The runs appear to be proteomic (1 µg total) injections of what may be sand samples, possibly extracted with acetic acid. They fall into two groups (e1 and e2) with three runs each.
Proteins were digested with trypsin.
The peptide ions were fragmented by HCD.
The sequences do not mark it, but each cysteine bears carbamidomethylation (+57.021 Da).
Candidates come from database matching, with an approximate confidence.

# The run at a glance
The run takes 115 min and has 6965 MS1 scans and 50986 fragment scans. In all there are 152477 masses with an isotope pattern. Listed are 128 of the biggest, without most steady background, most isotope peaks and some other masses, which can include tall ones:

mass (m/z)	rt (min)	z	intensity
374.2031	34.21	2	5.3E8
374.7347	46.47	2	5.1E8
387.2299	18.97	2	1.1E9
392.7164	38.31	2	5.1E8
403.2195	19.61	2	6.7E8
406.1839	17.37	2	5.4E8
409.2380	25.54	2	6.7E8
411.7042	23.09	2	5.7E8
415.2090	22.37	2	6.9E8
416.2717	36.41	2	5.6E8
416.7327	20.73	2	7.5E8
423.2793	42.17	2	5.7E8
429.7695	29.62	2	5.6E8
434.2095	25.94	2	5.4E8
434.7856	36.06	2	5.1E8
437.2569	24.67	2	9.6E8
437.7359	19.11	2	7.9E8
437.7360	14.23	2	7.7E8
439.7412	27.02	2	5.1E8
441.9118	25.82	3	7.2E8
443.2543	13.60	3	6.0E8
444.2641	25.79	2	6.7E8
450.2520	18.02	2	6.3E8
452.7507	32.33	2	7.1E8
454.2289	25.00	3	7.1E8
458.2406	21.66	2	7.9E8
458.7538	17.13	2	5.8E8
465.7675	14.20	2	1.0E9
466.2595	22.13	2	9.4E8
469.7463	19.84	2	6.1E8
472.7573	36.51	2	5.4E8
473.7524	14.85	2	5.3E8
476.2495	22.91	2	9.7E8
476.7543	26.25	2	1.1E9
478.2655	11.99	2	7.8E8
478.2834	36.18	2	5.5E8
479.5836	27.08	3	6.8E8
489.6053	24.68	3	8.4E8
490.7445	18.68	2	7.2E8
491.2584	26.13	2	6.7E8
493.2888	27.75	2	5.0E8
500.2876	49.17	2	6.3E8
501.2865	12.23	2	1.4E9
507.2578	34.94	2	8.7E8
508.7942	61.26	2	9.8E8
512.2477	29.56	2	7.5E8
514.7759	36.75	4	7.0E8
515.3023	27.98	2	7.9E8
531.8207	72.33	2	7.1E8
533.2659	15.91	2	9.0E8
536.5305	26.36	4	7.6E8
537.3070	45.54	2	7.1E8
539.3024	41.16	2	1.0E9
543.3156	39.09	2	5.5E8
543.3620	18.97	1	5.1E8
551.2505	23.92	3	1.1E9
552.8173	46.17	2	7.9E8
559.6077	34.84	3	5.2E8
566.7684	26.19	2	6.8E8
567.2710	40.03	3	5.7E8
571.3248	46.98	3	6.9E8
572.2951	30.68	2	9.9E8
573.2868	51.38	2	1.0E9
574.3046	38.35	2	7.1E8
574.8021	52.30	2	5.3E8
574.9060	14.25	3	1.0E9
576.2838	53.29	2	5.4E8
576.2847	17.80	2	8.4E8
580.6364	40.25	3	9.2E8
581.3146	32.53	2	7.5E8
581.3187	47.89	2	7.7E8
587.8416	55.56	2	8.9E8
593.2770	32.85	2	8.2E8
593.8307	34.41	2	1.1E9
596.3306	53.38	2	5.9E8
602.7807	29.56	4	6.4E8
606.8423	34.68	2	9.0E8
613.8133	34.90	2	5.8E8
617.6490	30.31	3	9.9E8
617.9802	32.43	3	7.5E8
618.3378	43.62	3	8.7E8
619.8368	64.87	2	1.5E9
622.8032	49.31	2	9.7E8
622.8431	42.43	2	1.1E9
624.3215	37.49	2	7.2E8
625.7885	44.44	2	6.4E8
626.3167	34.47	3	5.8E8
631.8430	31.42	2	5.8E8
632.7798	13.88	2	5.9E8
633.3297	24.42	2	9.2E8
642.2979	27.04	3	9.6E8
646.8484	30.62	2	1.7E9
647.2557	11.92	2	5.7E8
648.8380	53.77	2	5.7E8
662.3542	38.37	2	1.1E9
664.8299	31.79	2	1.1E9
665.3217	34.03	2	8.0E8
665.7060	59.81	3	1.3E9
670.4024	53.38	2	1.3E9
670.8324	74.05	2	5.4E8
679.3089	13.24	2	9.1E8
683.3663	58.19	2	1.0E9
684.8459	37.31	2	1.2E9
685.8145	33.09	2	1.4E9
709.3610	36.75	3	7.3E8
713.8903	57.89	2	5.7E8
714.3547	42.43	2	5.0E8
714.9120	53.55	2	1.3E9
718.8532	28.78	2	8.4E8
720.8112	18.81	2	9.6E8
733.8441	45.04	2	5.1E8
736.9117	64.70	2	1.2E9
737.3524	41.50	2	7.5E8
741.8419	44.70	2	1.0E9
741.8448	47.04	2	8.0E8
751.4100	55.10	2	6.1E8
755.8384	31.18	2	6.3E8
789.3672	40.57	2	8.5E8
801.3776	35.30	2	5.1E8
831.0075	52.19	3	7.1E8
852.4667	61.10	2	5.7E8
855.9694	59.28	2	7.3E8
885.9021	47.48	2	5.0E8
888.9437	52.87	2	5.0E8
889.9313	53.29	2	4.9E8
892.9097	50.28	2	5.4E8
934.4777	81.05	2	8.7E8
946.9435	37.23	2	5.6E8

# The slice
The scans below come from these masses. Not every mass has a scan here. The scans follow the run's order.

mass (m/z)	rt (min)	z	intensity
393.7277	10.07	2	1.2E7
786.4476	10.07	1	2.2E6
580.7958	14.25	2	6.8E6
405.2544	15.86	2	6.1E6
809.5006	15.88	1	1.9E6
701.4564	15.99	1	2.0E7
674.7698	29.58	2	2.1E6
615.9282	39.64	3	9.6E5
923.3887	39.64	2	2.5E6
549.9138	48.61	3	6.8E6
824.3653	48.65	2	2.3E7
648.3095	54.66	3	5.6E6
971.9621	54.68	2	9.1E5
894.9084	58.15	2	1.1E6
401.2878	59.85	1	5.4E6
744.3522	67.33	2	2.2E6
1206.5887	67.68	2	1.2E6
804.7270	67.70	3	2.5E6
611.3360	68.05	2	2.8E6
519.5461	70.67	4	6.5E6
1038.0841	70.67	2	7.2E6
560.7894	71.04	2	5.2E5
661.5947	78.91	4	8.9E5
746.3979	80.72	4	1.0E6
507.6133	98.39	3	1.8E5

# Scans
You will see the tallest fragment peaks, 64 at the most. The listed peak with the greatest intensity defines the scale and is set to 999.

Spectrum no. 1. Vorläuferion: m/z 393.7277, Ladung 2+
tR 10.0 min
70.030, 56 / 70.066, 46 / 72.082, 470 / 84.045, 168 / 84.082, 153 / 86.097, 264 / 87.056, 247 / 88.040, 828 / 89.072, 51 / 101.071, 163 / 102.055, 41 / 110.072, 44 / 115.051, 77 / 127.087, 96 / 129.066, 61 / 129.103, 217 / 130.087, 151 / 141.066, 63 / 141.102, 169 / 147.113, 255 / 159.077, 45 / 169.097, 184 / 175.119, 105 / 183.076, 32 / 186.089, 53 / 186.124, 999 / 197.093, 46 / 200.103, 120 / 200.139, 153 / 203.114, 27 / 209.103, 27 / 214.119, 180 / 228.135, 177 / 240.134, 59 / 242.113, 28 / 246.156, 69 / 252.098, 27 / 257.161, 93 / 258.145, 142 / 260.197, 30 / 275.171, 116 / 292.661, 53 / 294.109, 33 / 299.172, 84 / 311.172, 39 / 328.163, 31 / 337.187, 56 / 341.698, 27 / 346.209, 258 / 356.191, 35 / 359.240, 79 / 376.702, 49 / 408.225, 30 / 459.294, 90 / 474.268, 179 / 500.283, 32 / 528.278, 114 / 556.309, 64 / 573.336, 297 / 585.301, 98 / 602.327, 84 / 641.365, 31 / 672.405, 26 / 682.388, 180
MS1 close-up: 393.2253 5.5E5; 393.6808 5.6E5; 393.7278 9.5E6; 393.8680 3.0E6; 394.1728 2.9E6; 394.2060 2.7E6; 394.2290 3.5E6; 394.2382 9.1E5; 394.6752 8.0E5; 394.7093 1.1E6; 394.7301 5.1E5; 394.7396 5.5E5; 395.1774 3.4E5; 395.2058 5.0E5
Peptide: NVNIAQK (0.99)
Peak identities:
147.113 y1
275.171 y2
346.209 y3
459.294 y4
573.336 y5
672.405 y6
214.119 b2
328.163 b3
129.103 y1-18
130.087 y1-17
257.161 y2-18
258.145 y2-17
556.309 y5-17
197.093 b2-17
87.056 a1
186.124 a2
200.103 internal-AQ
200.139 internal-NI-28
228.135 internal-NI
299.172 internal-NIA
72.082 immonium V
84.045 immonium Q-17
84.082 immonium K-17
86.097 immonium L/I
101.071 immonium Q

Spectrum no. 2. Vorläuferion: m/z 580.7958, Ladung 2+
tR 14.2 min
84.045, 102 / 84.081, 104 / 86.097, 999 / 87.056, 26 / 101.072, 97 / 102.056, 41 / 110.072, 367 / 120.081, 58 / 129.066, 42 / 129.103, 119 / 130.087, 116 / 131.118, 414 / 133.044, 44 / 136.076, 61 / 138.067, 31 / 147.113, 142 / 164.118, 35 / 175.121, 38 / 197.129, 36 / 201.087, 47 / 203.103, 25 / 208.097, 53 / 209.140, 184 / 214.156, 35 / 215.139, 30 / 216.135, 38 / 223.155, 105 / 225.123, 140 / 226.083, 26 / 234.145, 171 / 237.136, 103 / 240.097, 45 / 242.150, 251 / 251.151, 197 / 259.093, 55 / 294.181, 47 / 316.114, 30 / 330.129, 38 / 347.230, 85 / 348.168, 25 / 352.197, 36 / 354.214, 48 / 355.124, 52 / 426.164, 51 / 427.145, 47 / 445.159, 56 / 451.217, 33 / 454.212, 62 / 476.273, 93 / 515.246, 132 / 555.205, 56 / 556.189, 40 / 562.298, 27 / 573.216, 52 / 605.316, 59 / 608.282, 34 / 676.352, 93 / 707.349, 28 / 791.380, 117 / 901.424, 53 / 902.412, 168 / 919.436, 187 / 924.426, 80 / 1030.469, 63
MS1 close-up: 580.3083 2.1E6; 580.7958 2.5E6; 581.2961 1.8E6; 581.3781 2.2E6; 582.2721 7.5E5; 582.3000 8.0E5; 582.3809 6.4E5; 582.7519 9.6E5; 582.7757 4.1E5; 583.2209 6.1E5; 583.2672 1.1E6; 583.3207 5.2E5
Peptide: LQQDAEEISK (0.99)
Peak identities:
147.113 y1
234.145 y2
347.230 y3
476.273 y4
605.316 y5
676.352 y6
791.380 y7
919.436 y8
242.150 b2
129.103 y1-18
130.087 y1-17
216.135 y2-18
901.424 y8-18
902.412 y8-17
451.217 y8-18^2
1030.469 y9-17
515.246 y9-18^2
225.123 b2-17
352.197 b3-18
214.156 a2
201.087 internal-AE
259.093 internal-EE
316.114 internal-DAE
330.129 internal-AEE
445.159 internal-DAEE
84.045 immonium E-18
84.081 immonium K-17
86.097 immonium L/I
101.072 immonium Q
102.056 immonium E

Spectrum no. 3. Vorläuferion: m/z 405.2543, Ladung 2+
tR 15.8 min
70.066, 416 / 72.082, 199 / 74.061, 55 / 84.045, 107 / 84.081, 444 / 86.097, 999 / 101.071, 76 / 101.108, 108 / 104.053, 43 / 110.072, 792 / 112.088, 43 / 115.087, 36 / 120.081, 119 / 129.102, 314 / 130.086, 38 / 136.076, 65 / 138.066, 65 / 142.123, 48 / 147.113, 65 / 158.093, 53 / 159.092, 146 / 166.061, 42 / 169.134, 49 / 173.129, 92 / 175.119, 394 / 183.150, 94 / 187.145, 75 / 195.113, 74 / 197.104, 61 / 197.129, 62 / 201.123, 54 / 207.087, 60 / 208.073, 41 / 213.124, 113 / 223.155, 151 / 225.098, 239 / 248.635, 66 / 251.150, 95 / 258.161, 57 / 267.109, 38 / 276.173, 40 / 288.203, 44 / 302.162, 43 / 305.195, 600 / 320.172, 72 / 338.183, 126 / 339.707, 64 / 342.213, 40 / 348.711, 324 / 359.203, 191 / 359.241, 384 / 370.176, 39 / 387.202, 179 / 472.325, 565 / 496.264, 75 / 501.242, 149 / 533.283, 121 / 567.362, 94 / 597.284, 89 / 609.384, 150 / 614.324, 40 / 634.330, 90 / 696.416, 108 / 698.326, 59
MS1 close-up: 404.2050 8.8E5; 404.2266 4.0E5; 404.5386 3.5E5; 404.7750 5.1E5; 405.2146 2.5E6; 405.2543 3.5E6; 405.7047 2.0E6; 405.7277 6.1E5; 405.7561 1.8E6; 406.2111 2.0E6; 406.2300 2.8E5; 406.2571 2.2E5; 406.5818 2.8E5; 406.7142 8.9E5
Peptide: LSHIALR (0.99)
Peak identities:
175.119 y1
288.203 y2
359.241 y3
472.325 y4
609.384 y5
305.195 y5^2
696.416 y6
348.711 y6^2
201.123 b2
338.183 b3
158.093 y1-17
342.213 y3-17
339.707 y6-18^2
320.172 b3-18
173.129 a2
197.104 internal-SH-28
207.087 internal-SH-18
223.155 internal-HI-28
225.098 internal-SH
251.150 internal-HI
86.097 immonium L/I
110.072 immonium H
112.088 immonium R-17

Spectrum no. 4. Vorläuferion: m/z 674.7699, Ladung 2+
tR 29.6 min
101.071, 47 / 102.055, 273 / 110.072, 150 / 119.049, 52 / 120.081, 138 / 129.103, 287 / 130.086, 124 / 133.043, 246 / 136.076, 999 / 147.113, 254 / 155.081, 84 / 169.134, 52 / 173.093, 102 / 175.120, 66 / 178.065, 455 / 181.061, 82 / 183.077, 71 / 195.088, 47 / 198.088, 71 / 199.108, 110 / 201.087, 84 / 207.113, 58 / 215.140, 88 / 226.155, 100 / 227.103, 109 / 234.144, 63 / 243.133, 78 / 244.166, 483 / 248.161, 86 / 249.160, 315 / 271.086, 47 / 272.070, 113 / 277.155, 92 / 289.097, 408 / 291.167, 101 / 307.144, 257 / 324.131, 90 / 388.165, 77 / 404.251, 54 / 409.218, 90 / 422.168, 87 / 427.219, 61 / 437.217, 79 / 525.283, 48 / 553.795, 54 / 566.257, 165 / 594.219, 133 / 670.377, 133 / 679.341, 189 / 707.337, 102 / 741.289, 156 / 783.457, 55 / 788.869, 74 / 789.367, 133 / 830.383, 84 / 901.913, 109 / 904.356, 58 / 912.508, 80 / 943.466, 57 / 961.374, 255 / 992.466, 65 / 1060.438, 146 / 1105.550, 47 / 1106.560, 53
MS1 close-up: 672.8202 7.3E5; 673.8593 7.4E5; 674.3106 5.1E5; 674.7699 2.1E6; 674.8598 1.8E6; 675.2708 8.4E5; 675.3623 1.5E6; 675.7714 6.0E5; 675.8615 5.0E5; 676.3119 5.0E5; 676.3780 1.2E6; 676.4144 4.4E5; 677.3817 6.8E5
Peptide: CQVGYFGDDCK (0.99)
Peak identities:
147.113 y1
307.144 y2
422.168 y3
594.219 y5
741.289 y6
904.356 y7
961.374 y8
1060.438 y9
289.097 b2
388.165 b3
129.103 y1-18
130.086 y1-17
271.086 b2-18
272.070 b2-17
133.043 a1
101.071 immonium Q
120.081 immonium F
136.076 immonium Y
Likely interfering peptide: LEGHEIPSELPK (2+, m/z 674.86): b2 243.133, y2 244.166, b4 437.217, b5 566.257, y6 670.377, b6 679.341, y7 783.457, y8 912.508, b9 992.466, b10 1105.550

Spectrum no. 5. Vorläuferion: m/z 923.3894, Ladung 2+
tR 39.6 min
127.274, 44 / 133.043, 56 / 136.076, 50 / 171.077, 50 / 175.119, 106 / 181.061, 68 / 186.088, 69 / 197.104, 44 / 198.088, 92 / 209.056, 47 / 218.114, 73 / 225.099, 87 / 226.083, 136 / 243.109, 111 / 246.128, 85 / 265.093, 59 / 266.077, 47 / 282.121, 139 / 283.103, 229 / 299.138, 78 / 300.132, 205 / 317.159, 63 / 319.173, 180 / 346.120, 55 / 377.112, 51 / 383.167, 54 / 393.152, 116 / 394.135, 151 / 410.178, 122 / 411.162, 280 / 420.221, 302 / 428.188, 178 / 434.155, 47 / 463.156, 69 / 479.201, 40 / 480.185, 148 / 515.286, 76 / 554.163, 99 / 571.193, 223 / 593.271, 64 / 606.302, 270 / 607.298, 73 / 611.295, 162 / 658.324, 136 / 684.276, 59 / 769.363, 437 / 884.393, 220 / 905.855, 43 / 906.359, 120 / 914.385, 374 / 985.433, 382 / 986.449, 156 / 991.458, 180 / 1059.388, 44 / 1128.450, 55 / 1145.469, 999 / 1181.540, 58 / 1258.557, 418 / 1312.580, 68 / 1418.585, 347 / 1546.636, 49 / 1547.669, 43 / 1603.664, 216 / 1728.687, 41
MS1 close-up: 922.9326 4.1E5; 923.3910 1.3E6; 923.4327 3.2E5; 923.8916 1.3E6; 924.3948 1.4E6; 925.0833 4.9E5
Peptide: QNGQCICTDYWTGSR (0.99)
Peak identities:
175.119 y1
319.173 y3
420.221 y4
606.302 y5
769.363 y6
884.393 y7
985.433 y8
1145.469 y9
1258.557 y10
1418.585 y11
1546.636 y12
1603.664 y13
243.109 b2
300.132 b3
428.188 b4
1128.450 y9-17
225.099 b2-18
226.083 b2-17
282.121 b3-18
283.103 b3-17
410.178 b4-18
411.162 b4-17
571.193 b5-17
684.276 b6-17
914.385 prec-18^2
186.088 internal-GQ
346.120 internal-GQC
377.112 internal-CTD
434.155 internal-CIC
133.043 immonium C(cam)
136.076 immonium Y

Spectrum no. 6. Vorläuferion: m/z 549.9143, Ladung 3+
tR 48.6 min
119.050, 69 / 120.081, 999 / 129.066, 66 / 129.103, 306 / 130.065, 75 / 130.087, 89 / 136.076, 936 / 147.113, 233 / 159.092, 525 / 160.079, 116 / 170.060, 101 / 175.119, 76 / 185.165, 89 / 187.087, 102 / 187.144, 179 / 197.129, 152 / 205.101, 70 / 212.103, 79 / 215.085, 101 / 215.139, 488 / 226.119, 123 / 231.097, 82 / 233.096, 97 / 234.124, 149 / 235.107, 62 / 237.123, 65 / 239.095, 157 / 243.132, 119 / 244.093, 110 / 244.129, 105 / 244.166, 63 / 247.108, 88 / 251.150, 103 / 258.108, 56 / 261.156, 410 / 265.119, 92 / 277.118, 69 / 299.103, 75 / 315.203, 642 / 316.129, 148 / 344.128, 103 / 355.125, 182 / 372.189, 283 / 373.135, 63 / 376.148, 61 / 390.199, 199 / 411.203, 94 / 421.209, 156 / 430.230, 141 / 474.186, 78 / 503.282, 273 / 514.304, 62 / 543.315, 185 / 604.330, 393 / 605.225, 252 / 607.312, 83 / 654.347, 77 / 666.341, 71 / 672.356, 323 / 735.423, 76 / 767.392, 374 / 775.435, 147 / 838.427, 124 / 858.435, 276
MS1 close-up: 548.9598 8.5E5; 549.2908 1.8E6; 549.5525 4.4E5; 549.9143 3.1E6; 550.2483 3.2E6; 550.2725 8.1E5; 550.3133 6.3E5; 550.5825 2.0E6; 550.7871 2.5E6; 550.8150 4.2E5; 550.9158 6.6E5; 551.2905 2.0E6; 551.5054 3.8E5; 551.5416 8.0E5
Peptide: MTEQDFEYTLENK (0.99)
Peak identities:
147.113 y1
261.156 y2
390.199 y3
503.282 y4
604.330 y5
767.392 y6
233.096 b2
605.225 b5
129.103 y1-18
130.087 y1-17
244.129 y2-17
372.189 y3-18
187.087 y3-17^2
215.085 b2-18
344.128 b3-18
205.101 a2
187.144 internal-TL-28
197.129 internal-TL-18
215.139 internal-TL
231.097 internal-TE
237.123 internal-YT-28
243.132 internal-LE
244.093 internal-QD
247.108 internal-YT-18
258.108 internal-EQ
265.119 internal-YT
277.118 internal-FE
355.125 internal-EQD-18
373.135 internal-EQD
474.186 internal-TEQD
120.081 immonium F
136.076 immonium Y

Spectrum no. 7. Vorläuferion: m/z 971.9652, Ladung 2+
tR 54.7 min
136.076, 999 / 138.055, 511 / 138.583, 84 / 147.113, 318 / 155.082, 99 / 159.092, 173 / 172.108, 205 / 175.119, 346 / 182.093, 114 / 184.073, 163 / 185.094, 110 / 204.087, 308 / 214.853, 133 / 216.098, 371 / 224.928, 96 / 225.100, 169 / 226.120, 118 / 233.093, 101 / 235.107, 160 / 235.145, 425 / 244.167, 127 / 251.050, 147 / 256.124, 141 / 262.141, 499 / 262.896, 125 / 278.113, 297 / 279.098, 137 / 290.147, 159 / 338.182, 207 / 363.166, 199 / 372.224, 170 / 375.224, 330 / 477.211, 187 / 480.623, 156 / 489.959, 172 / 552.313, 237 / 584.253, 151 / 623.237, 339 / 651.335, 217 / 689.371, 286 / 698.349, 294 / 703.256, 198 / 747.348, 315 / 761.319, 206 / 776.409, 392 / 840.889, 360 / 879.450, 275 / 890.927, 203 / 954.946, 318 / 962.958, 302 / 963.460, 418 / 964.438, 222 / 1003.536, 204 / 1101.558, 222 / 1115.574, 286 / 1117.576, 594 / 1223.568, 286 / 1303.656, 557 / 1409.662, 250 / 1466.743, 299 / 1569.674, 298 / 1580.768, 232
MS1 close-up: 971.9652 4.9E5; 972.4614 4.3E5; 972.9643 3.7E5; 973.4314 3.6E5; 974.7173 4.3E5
Peptide: QAYNYWNNLSHTLYR (0.99)
Peak identities:
175.119 y1
338.182 y2
552.313 y4
689.371 y5
776.409 y6
1003.536 y8
1117.576 y9
1303.656 y10
1580.768 y12
363.166 b3
477.211 b4
182.093 b2-18
623.237 b5-17
172.108 a2
962.958 prec-18^2
963.460 prec-17^2
136.076 immonium Y
159.092 immonium W

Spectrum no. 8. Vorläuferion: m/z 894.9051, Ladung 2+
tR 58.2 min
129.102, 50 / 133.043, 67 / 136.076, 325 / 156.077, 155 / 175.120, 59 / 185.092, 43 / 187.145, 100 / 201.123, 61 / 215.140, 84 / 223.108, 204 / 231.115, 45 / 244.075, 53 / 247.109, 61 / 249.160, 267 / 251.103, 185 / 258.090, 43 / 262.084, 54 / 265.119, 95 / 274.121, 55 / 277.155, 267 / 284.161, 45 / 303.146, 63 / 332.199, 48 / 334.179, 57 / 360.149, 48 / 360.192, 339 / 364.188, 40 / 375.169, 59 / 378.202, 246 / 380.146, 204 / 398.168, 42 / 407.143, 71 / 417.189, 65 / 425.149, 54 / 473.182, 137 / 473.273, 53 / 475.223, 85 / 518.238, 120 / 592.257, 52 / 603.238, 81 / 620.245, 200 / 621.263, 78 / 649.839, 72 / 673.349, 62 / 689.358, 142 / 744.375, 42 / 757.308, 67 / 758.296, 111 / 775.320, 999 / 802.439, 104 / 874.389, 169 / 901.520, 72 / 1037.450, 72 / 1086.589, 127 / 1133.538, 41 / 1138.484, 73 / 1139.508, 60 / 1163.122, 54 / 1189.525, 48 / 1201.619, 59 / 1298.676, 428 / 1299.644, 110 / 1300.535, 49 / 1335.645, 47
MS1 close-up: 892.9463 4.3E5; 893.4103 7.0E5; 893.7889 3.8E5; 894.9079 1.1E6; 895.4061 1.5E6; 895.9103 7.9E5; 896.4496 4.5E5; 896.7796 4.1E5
Peptide: LYTLCTYVPCTNFH (0.99)
Peak identities:
156.077 y1
303.146 y2
417.189 y3
518.238 y4
775.320 y6
874.389 y7
1037.450 y8
277.155 b2
378.202 b3
757.308 y6-18
758.296 y6-17
360.192 b3-18
473.273 b4-18
249.160 a2
187.145 internal-TL-28
215.140 internal-TL
244.075 internal-CT-18
247.109 internal-YT-18
258.090 internal-PC
262.084 internal-CT
265.119 internal-YT
274.121 internal-LC
364.188 internal-TYV
375.169 internal-TLC
425.149 internal-CTY
473.182 internal-PCTN
133.043 immonium C(cam)
136.076 immonium Y

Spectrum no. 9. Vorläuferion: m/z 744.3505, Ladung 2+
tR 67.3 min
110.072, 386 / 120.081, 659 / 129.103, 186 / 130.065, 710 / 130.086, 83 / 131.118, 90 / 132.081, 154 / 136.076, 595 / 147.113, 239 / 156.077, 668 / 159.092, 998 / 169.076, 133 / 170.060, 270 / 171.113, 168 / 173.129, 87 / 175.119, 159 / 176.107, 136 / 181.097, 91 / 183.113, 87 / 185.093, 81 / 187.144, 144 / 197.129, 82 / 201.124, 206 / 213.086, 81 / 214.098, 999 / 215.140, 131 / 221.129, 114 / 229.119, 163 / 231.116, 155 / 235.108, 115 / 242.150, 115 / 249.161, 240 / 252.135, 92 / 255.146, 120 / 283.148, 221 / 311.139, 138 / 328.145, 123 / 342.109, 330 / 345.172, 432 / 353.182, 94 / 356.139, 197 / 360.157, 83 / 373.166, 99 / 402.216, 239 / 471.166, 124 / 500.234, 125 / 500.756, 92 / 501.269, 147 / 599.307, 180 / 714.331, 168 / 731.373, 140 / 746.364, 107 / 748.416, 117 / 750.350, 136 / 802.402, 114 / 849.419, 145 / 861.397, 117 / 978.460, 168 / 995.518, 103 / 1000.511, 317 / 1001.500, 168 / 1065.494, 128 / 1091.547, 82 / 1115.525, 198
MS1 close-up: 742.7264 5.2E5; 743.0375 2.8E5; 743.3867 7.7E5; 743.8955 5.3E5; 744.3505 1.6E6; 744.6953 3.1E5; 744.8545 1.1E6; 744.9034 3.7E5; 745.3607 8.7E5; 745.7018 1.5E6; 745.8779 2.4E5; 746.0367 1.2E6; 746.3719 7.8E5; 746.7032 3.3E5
Peptide: WWDPTATEVFVH (0.99)
Peak identities:
156.077 y1
255.146 y2
402.216 y3
731.373 y6
802.402 y7
1000.511 y9
500.756 y9^2
373.166 b2
345.172 a2
500.234 internal-PTATE
599.307 internal-PTATEV
110.072 immonium H
120.081 immonium F
159.092 immonium W

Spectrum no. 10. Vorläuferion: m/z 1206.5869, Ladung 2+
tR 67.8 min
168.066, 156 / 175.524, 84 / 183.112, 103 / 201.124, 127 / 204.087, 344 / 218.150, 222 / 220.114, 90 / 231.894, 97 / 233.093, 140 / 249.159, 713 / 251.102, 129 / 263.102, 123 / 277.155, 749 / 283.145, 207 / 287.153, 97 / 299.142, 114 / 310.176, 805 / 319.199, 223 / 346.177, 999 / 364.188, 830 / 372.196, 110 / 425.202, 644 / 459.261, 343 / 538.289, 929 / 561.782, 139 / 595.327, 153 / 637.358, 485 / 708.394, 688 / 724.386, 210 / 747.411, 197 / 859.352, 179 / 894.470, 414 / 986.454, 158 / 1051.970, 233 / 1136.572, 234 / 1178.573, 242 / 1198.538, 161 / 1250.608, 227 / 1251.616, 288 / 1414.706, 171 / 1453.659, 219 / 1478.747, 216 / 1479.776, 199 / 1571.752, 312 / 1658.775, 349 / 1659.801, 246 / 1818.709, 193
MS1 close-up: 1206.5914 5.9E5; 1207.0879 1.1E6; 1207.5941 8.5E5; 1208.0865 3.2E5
Peptide: LYSLYNSGTYNNQWAVLDYK (0.99)
Peak identities:
310.176 y2
425.202 y3
538.289 y4
637.358 y5
708.394 y6
894.470 y7
1136.572 y9
1250.608 y10
1571.752 y13
1658.775 y14
277.155 b2
364.188 b3
346.177 b3-18
459.261 b4-18
249.159 a2
183.112 internal-SL-18
201.124 internal-SL
233.093 internal-YS-18
251.102 internal-YS
1251.616 y10+i

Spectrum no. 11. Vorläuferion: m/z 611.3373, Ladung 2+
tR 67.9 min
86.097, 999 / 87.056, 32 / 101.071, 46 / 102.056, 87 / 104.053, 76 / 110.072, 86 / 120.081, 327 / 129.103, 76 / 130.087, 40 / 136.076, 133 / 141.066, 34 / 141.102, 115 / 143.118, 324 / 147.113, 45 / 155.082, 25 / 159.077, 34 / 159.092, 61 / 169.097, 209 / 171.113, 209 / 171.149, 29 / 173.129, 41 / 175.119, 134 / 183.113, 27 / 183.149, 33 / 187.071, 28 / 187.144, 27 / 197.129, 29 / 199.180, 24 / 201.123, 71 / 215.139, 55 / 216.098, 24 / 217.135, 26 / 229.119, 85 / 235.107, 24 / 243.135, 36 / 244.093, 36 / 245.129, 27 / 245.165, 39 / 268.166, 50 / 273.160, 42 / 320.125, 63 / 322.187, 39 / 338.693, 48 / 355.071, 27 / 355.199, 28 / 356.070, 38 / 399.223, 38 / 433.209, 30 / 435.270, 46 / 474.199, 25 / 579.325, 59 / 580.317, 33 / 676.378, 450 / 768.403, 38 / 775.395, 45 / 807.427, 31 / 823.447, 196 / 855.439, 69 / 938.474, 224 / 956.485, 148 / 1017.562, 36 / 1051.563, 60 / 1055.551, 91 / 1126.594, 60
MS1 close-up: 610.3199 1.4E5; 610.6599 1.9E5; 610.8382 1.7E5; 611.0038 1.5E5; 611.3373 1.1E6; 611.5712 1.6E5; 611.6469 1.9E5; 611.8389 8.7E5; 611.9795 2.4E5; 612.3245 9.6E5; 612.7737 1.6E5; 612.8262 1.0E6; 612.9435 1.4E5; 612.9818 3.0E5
Peptide: GIIDFPSAVFR (0.99)
Peak identities:
175.119 y1
322.187 y2
579.325 y5
676.378 y6
338.693 y6^2
823.447 y7
938.474 y8
1051.563 y9
171.113 b2
399.223 b4
143.118 a2
141.066 internal-SA-18
159.077 internal-SA
201.123 internal-ID-28
217.135 internal-FP-28
229.119 internal-ID
245.129 internal-FP
355.199 internal-PSAV
86.097 immonium L/I
120.081 immonium F

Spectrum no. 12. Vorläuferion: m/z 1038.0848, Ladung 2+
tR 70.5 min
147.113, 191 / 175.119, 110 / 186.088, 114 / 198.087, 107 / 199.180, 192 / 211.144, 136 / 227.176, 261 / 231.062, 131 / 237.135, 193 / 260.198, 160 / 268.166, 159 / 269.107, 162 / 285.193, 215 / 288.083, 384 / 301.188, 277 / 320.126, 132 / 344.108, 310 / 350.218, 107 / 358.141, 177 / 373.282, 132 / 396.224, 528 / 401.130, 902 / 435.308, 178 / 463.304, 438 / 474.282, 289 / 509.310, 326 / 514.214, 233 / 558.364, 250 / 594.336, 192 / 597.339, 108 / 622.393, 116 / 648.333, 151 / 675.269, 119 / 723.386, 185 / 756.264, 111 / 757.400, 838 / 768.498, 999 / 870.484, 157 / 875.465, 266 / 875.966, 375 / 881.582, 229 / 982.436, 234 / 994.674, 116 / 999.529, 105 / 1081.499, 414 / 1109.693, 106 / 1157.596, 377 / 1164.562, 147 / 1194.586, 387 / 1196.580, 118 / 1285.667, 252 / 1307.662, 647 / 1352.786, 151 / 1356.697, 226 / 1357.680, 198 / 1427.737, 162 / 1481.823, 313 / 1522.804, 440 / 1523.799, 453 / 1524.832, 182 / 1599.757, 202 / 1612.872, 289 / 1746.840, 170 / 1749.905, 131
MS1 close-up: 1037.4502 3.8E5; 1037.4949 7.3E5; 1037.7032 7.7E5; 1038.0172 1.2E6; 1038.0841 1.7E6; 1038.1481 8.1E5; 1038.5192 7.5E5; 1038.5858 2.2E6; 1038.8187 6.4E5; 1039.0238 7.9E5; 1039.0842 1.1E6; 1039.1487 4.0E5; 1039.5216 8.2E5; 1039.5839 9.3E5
Peptide: ILVHMENEDILPLGQILK (0.99)
Peak identities:
147.113 y1
260.198 y2
373.282 y3
558.364 y5
768.498 y7
881.582 y8
994.674 y9
1109.693 y10
1352.786 y12
1481.823 y13
1612.872 y14
875.465 y15^2
227.176 b2
463.304 b4
723.386 b6
1081.499 b9
1194.586 b10
1307.662 b11
199.180 a2
435.308 a4
268.166 internal-PLG
350.218 internal-LVH
396.224 internal-PLGQ
509.310 internal-PLGQI
622.393 internal-PLGQIL
875.966 y15^2+i

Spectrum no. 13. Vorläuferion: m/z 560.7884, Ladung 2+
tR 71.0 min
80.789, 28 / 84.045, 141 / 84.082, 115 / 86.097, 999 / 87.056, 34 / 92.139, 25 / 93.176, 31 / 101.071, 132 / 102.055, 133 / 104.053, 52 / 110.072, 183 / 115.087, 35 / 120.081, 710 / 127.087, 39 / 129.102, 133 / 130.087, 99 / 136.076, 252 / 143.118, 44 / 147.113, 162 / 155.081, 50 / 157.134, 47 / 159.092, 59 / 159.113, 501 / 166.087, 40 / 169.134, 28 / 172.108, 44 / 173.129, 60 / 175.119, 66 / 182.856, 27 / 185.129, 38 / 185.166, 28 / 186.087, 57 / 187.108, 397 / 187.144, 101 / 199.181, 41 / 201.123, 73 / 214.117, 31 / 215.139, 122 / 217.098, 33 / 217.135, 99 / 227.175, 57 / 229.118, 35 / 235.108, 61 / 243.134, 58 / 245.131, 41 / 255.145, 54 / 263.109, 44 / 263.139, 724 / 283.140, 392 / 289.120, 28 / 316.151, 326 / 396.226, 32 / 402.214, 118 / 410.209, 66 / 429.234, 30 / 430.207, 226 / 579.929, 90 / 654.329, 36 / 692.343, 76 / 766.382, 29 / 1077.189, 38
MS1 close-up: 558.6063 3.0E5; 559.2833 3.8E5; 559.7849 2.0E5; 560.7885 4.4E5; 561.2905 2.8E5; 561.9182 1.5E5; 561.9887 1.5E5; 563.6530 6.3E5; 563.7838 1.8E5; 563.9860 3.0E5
Peptide: SVELPGQFPF (0.99)
Peak identities:
166.087 y1
263.139 y2
410.209 y3
692.343 y6
187.108 b2
316.151 b3
429.234 b4
245.131 y2-18
159.113 a2
127.087 internal-PG-28
155.081 internal-PG
186.087 internal-GQ
201.123 internal-VE-28
215.139 internal-EL-28
229.118 internal-VE
243.134 internal-EL
283.140 internal-PGQ
396.226 internal-LPGQ
430.207 internal-PGQF
84.045 immonium E-18
86.097 immonium L/I
101.071 immonium Q
102.055 immonium E
120.081 immonium F

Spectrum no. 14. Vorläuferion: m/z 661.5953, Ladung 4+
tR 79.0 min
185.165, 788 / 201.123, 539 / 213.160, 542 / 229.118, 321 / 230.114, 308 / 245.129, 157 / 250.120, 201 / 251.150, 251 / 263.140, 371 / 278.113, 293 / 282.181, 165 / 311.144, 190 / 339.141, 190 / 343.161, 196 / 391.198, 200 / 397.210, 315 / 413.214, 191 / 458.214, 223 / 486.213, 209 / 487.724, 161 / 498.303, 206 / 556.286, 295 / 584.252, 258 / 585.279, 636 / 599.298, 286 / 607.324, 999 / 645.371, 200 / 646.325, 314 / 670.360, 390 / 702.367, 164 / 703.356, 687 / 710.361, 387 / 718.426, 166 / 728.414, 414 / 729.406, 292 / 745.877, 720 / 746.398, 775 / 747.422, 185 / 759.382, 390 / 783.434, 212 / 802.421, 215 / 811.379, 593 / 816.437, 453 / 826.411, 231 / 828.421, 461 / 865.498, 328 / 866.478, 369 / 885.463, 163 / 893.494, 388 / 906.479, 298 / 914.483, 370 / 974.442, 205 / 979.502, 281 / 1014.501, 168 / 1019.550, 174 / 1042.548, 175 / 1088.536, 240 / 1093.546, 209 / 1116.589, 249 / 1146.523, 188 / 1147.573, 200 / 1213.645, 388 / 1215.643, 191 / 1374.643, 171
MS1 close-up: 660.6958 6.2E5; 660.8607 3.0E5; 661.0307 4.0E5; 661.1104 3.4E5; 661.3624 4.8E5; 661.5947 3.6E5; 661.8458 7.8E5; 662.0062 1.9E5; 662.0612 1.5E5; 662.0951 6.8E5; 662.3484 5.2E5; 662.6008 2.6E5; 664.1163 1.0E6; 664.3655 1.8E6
Peptide: HLDMSINYLTQLPPFIGSMSHLK picked at isotope +1 (0.90)
Peak identities:
702.367 y6
759.382 y7
1116.589 y10
1213.645 y11
607.324 y11^2
251.150 b2
584.252 b5
811.379 b7
974.442 b8
487.724 b8^2

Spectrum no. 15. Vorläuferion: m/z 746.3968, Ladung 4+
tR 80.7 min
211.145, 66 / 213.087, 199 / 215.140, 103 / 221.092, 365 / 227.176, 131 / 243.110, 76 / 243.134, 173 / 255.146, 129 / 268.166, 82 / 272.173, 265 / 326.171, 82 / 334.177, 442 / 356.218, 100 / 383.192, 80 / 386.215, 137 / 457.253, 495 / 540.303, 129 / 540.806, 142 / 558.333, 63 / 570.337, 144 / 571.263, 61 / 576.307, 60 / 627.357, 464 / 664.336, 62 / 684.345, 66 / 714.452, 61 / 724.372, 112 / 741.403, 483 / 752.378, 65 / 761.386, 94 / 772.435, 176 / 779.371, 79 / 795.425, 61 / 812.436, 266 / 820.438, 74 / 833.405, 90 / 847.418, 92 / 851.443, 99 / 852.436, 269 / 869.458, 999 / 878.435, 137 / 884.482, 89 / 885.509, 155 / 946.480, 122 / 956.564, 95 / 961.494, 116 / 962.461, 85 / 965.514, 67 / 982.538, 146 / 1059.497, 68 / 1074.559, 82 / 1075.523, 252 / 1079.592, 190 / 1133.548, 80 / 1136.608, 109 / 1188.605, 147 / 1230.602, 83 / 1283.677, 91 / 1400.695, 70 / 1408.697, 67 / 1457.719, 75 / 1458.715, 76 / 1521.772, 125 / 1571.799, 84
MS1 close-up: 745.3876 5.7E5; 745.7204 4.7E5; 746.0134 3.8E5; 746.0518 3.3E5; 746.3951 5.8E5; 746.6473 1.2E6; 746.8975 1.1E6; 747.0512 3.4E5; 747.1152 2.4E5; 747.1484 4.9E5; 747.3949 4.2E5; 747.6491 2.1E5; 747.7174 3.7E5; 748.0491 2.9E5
Peptide: GYILEVYGTHFQLPDLGPIGANGLANPR (0.99)
Peak identities:
272.173 y2
386.215 y3
457.253 y4
570.337 y5
627.357 y6
741.403 y7
812.436 y8
869.458 y9
982.538 y10
1079.592 y11
540.303 y11^2
1136.608 y12
221.092 b2
334.177 b3
576.307 b5
1133.548 b10
1408.697 b12
1521.772 b13
761.386 b13^2
255.146 y2-17
724.372 y7-17
795.425 y8-17
852.436 y9-17
965.514 y10-17
820.438 b7-18
752.378 b13-18^2
211.145 internal-LP
213.087 internal-PD
215.140 internal-LE-28
227.176 internal-IL
243.110 internal-GAN
243.134 internal-LE
268.166 internal-LGP
326.171 internal-LPD
356.218 internal-ILE
383.192 internal-PDLG
540.806 y11^2+i

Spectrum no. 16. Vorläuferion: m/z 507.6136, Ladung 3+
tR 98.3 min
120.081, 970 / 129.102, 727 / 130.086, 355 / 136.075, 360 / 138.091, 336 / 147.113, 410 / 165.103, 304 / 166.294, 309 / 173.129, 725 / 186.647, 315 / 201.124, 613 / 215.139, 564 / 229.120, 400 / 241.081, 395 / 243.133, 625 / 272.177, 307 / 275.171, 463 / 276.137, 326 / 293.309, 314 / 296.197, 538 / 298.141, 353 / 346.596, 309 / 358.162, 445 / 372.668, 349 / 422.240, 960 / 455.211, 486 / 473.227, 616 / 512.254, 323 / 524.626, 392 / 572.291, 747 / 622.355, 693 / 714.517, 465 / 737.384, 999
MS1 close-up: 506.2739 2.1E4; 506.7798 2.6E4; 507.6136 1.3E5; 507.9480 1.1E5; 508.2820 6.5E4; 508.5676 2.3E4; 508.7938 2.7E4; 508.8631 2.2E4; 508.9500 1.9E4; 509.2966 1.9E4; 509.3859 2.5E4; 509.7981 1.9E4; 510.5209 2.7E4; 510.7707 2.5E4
Peptide: VTIEEVLDSIFQK (0.99)
Peak identities:
147.113 y1
275.171 y2
138.091 y2^2
422.240 y3
622.355 y5
737.384 y6
201.124 b2
572.291 b5
129.102 y1-18
130.086 y1-17
296.197 b3-18
173.129 a2
215.139 internal-TI
229.120 internal-EV
243.133 internal-IE
276.137 internal-FQ
358.162 internal-EEV
473.227 internal-TIEE
120.081 immonium F

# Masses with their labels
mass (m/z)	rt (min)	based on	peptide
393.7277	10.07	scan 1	NVNIAQK
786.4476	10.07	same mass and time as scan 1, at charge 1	NVNIAQK
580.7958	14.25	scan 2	LQQDAEEISK
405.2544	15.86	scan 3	LSHIALR
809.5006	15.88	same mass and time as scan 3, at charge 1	LSHIALR
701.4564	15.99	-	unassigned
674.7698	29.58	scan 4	CQVGYFGDDCK
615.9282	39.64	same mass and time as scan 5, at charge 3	QNGQCICTDYWTGSR
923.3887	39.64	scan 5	QNGQCICTDYWTGSR
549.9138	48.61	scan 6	MTEQDFEYTLENK
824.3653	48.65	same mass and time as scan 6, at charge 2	MTEQDFEYTLENK
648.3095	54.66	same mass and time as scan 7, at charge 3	QAYNYWNNLSHTLYR
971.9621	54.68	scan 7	QAYNYWNNLSHTLYR
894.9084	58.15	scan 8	LYTLCTYVPCTNFH
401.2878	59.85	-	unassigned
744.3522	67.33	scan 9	WWDPTATEVFVH
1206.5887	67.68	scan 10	LYSLYNSGTYNNQWAVLDYK
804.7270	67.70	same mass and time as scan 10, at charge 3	LYSLYNSGTYNNQWAVLDYK
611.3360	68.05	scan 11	GIIDFPSAVFR
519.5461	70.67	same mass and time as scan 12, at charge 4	ILVHMENEDILPLGQILK
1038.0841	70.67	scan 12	ILVHMENEDILPLGQILK
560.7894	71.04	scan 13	SVELPGQFPF
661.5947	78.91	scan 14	HLDMSINYLTQLPPFIGSMSHLK picked at isotope +1
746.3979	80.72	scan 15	GYILEVYGTHFQLPDLGPIGANGLANPR
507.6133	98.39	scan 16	VTIEEVLDSIFQK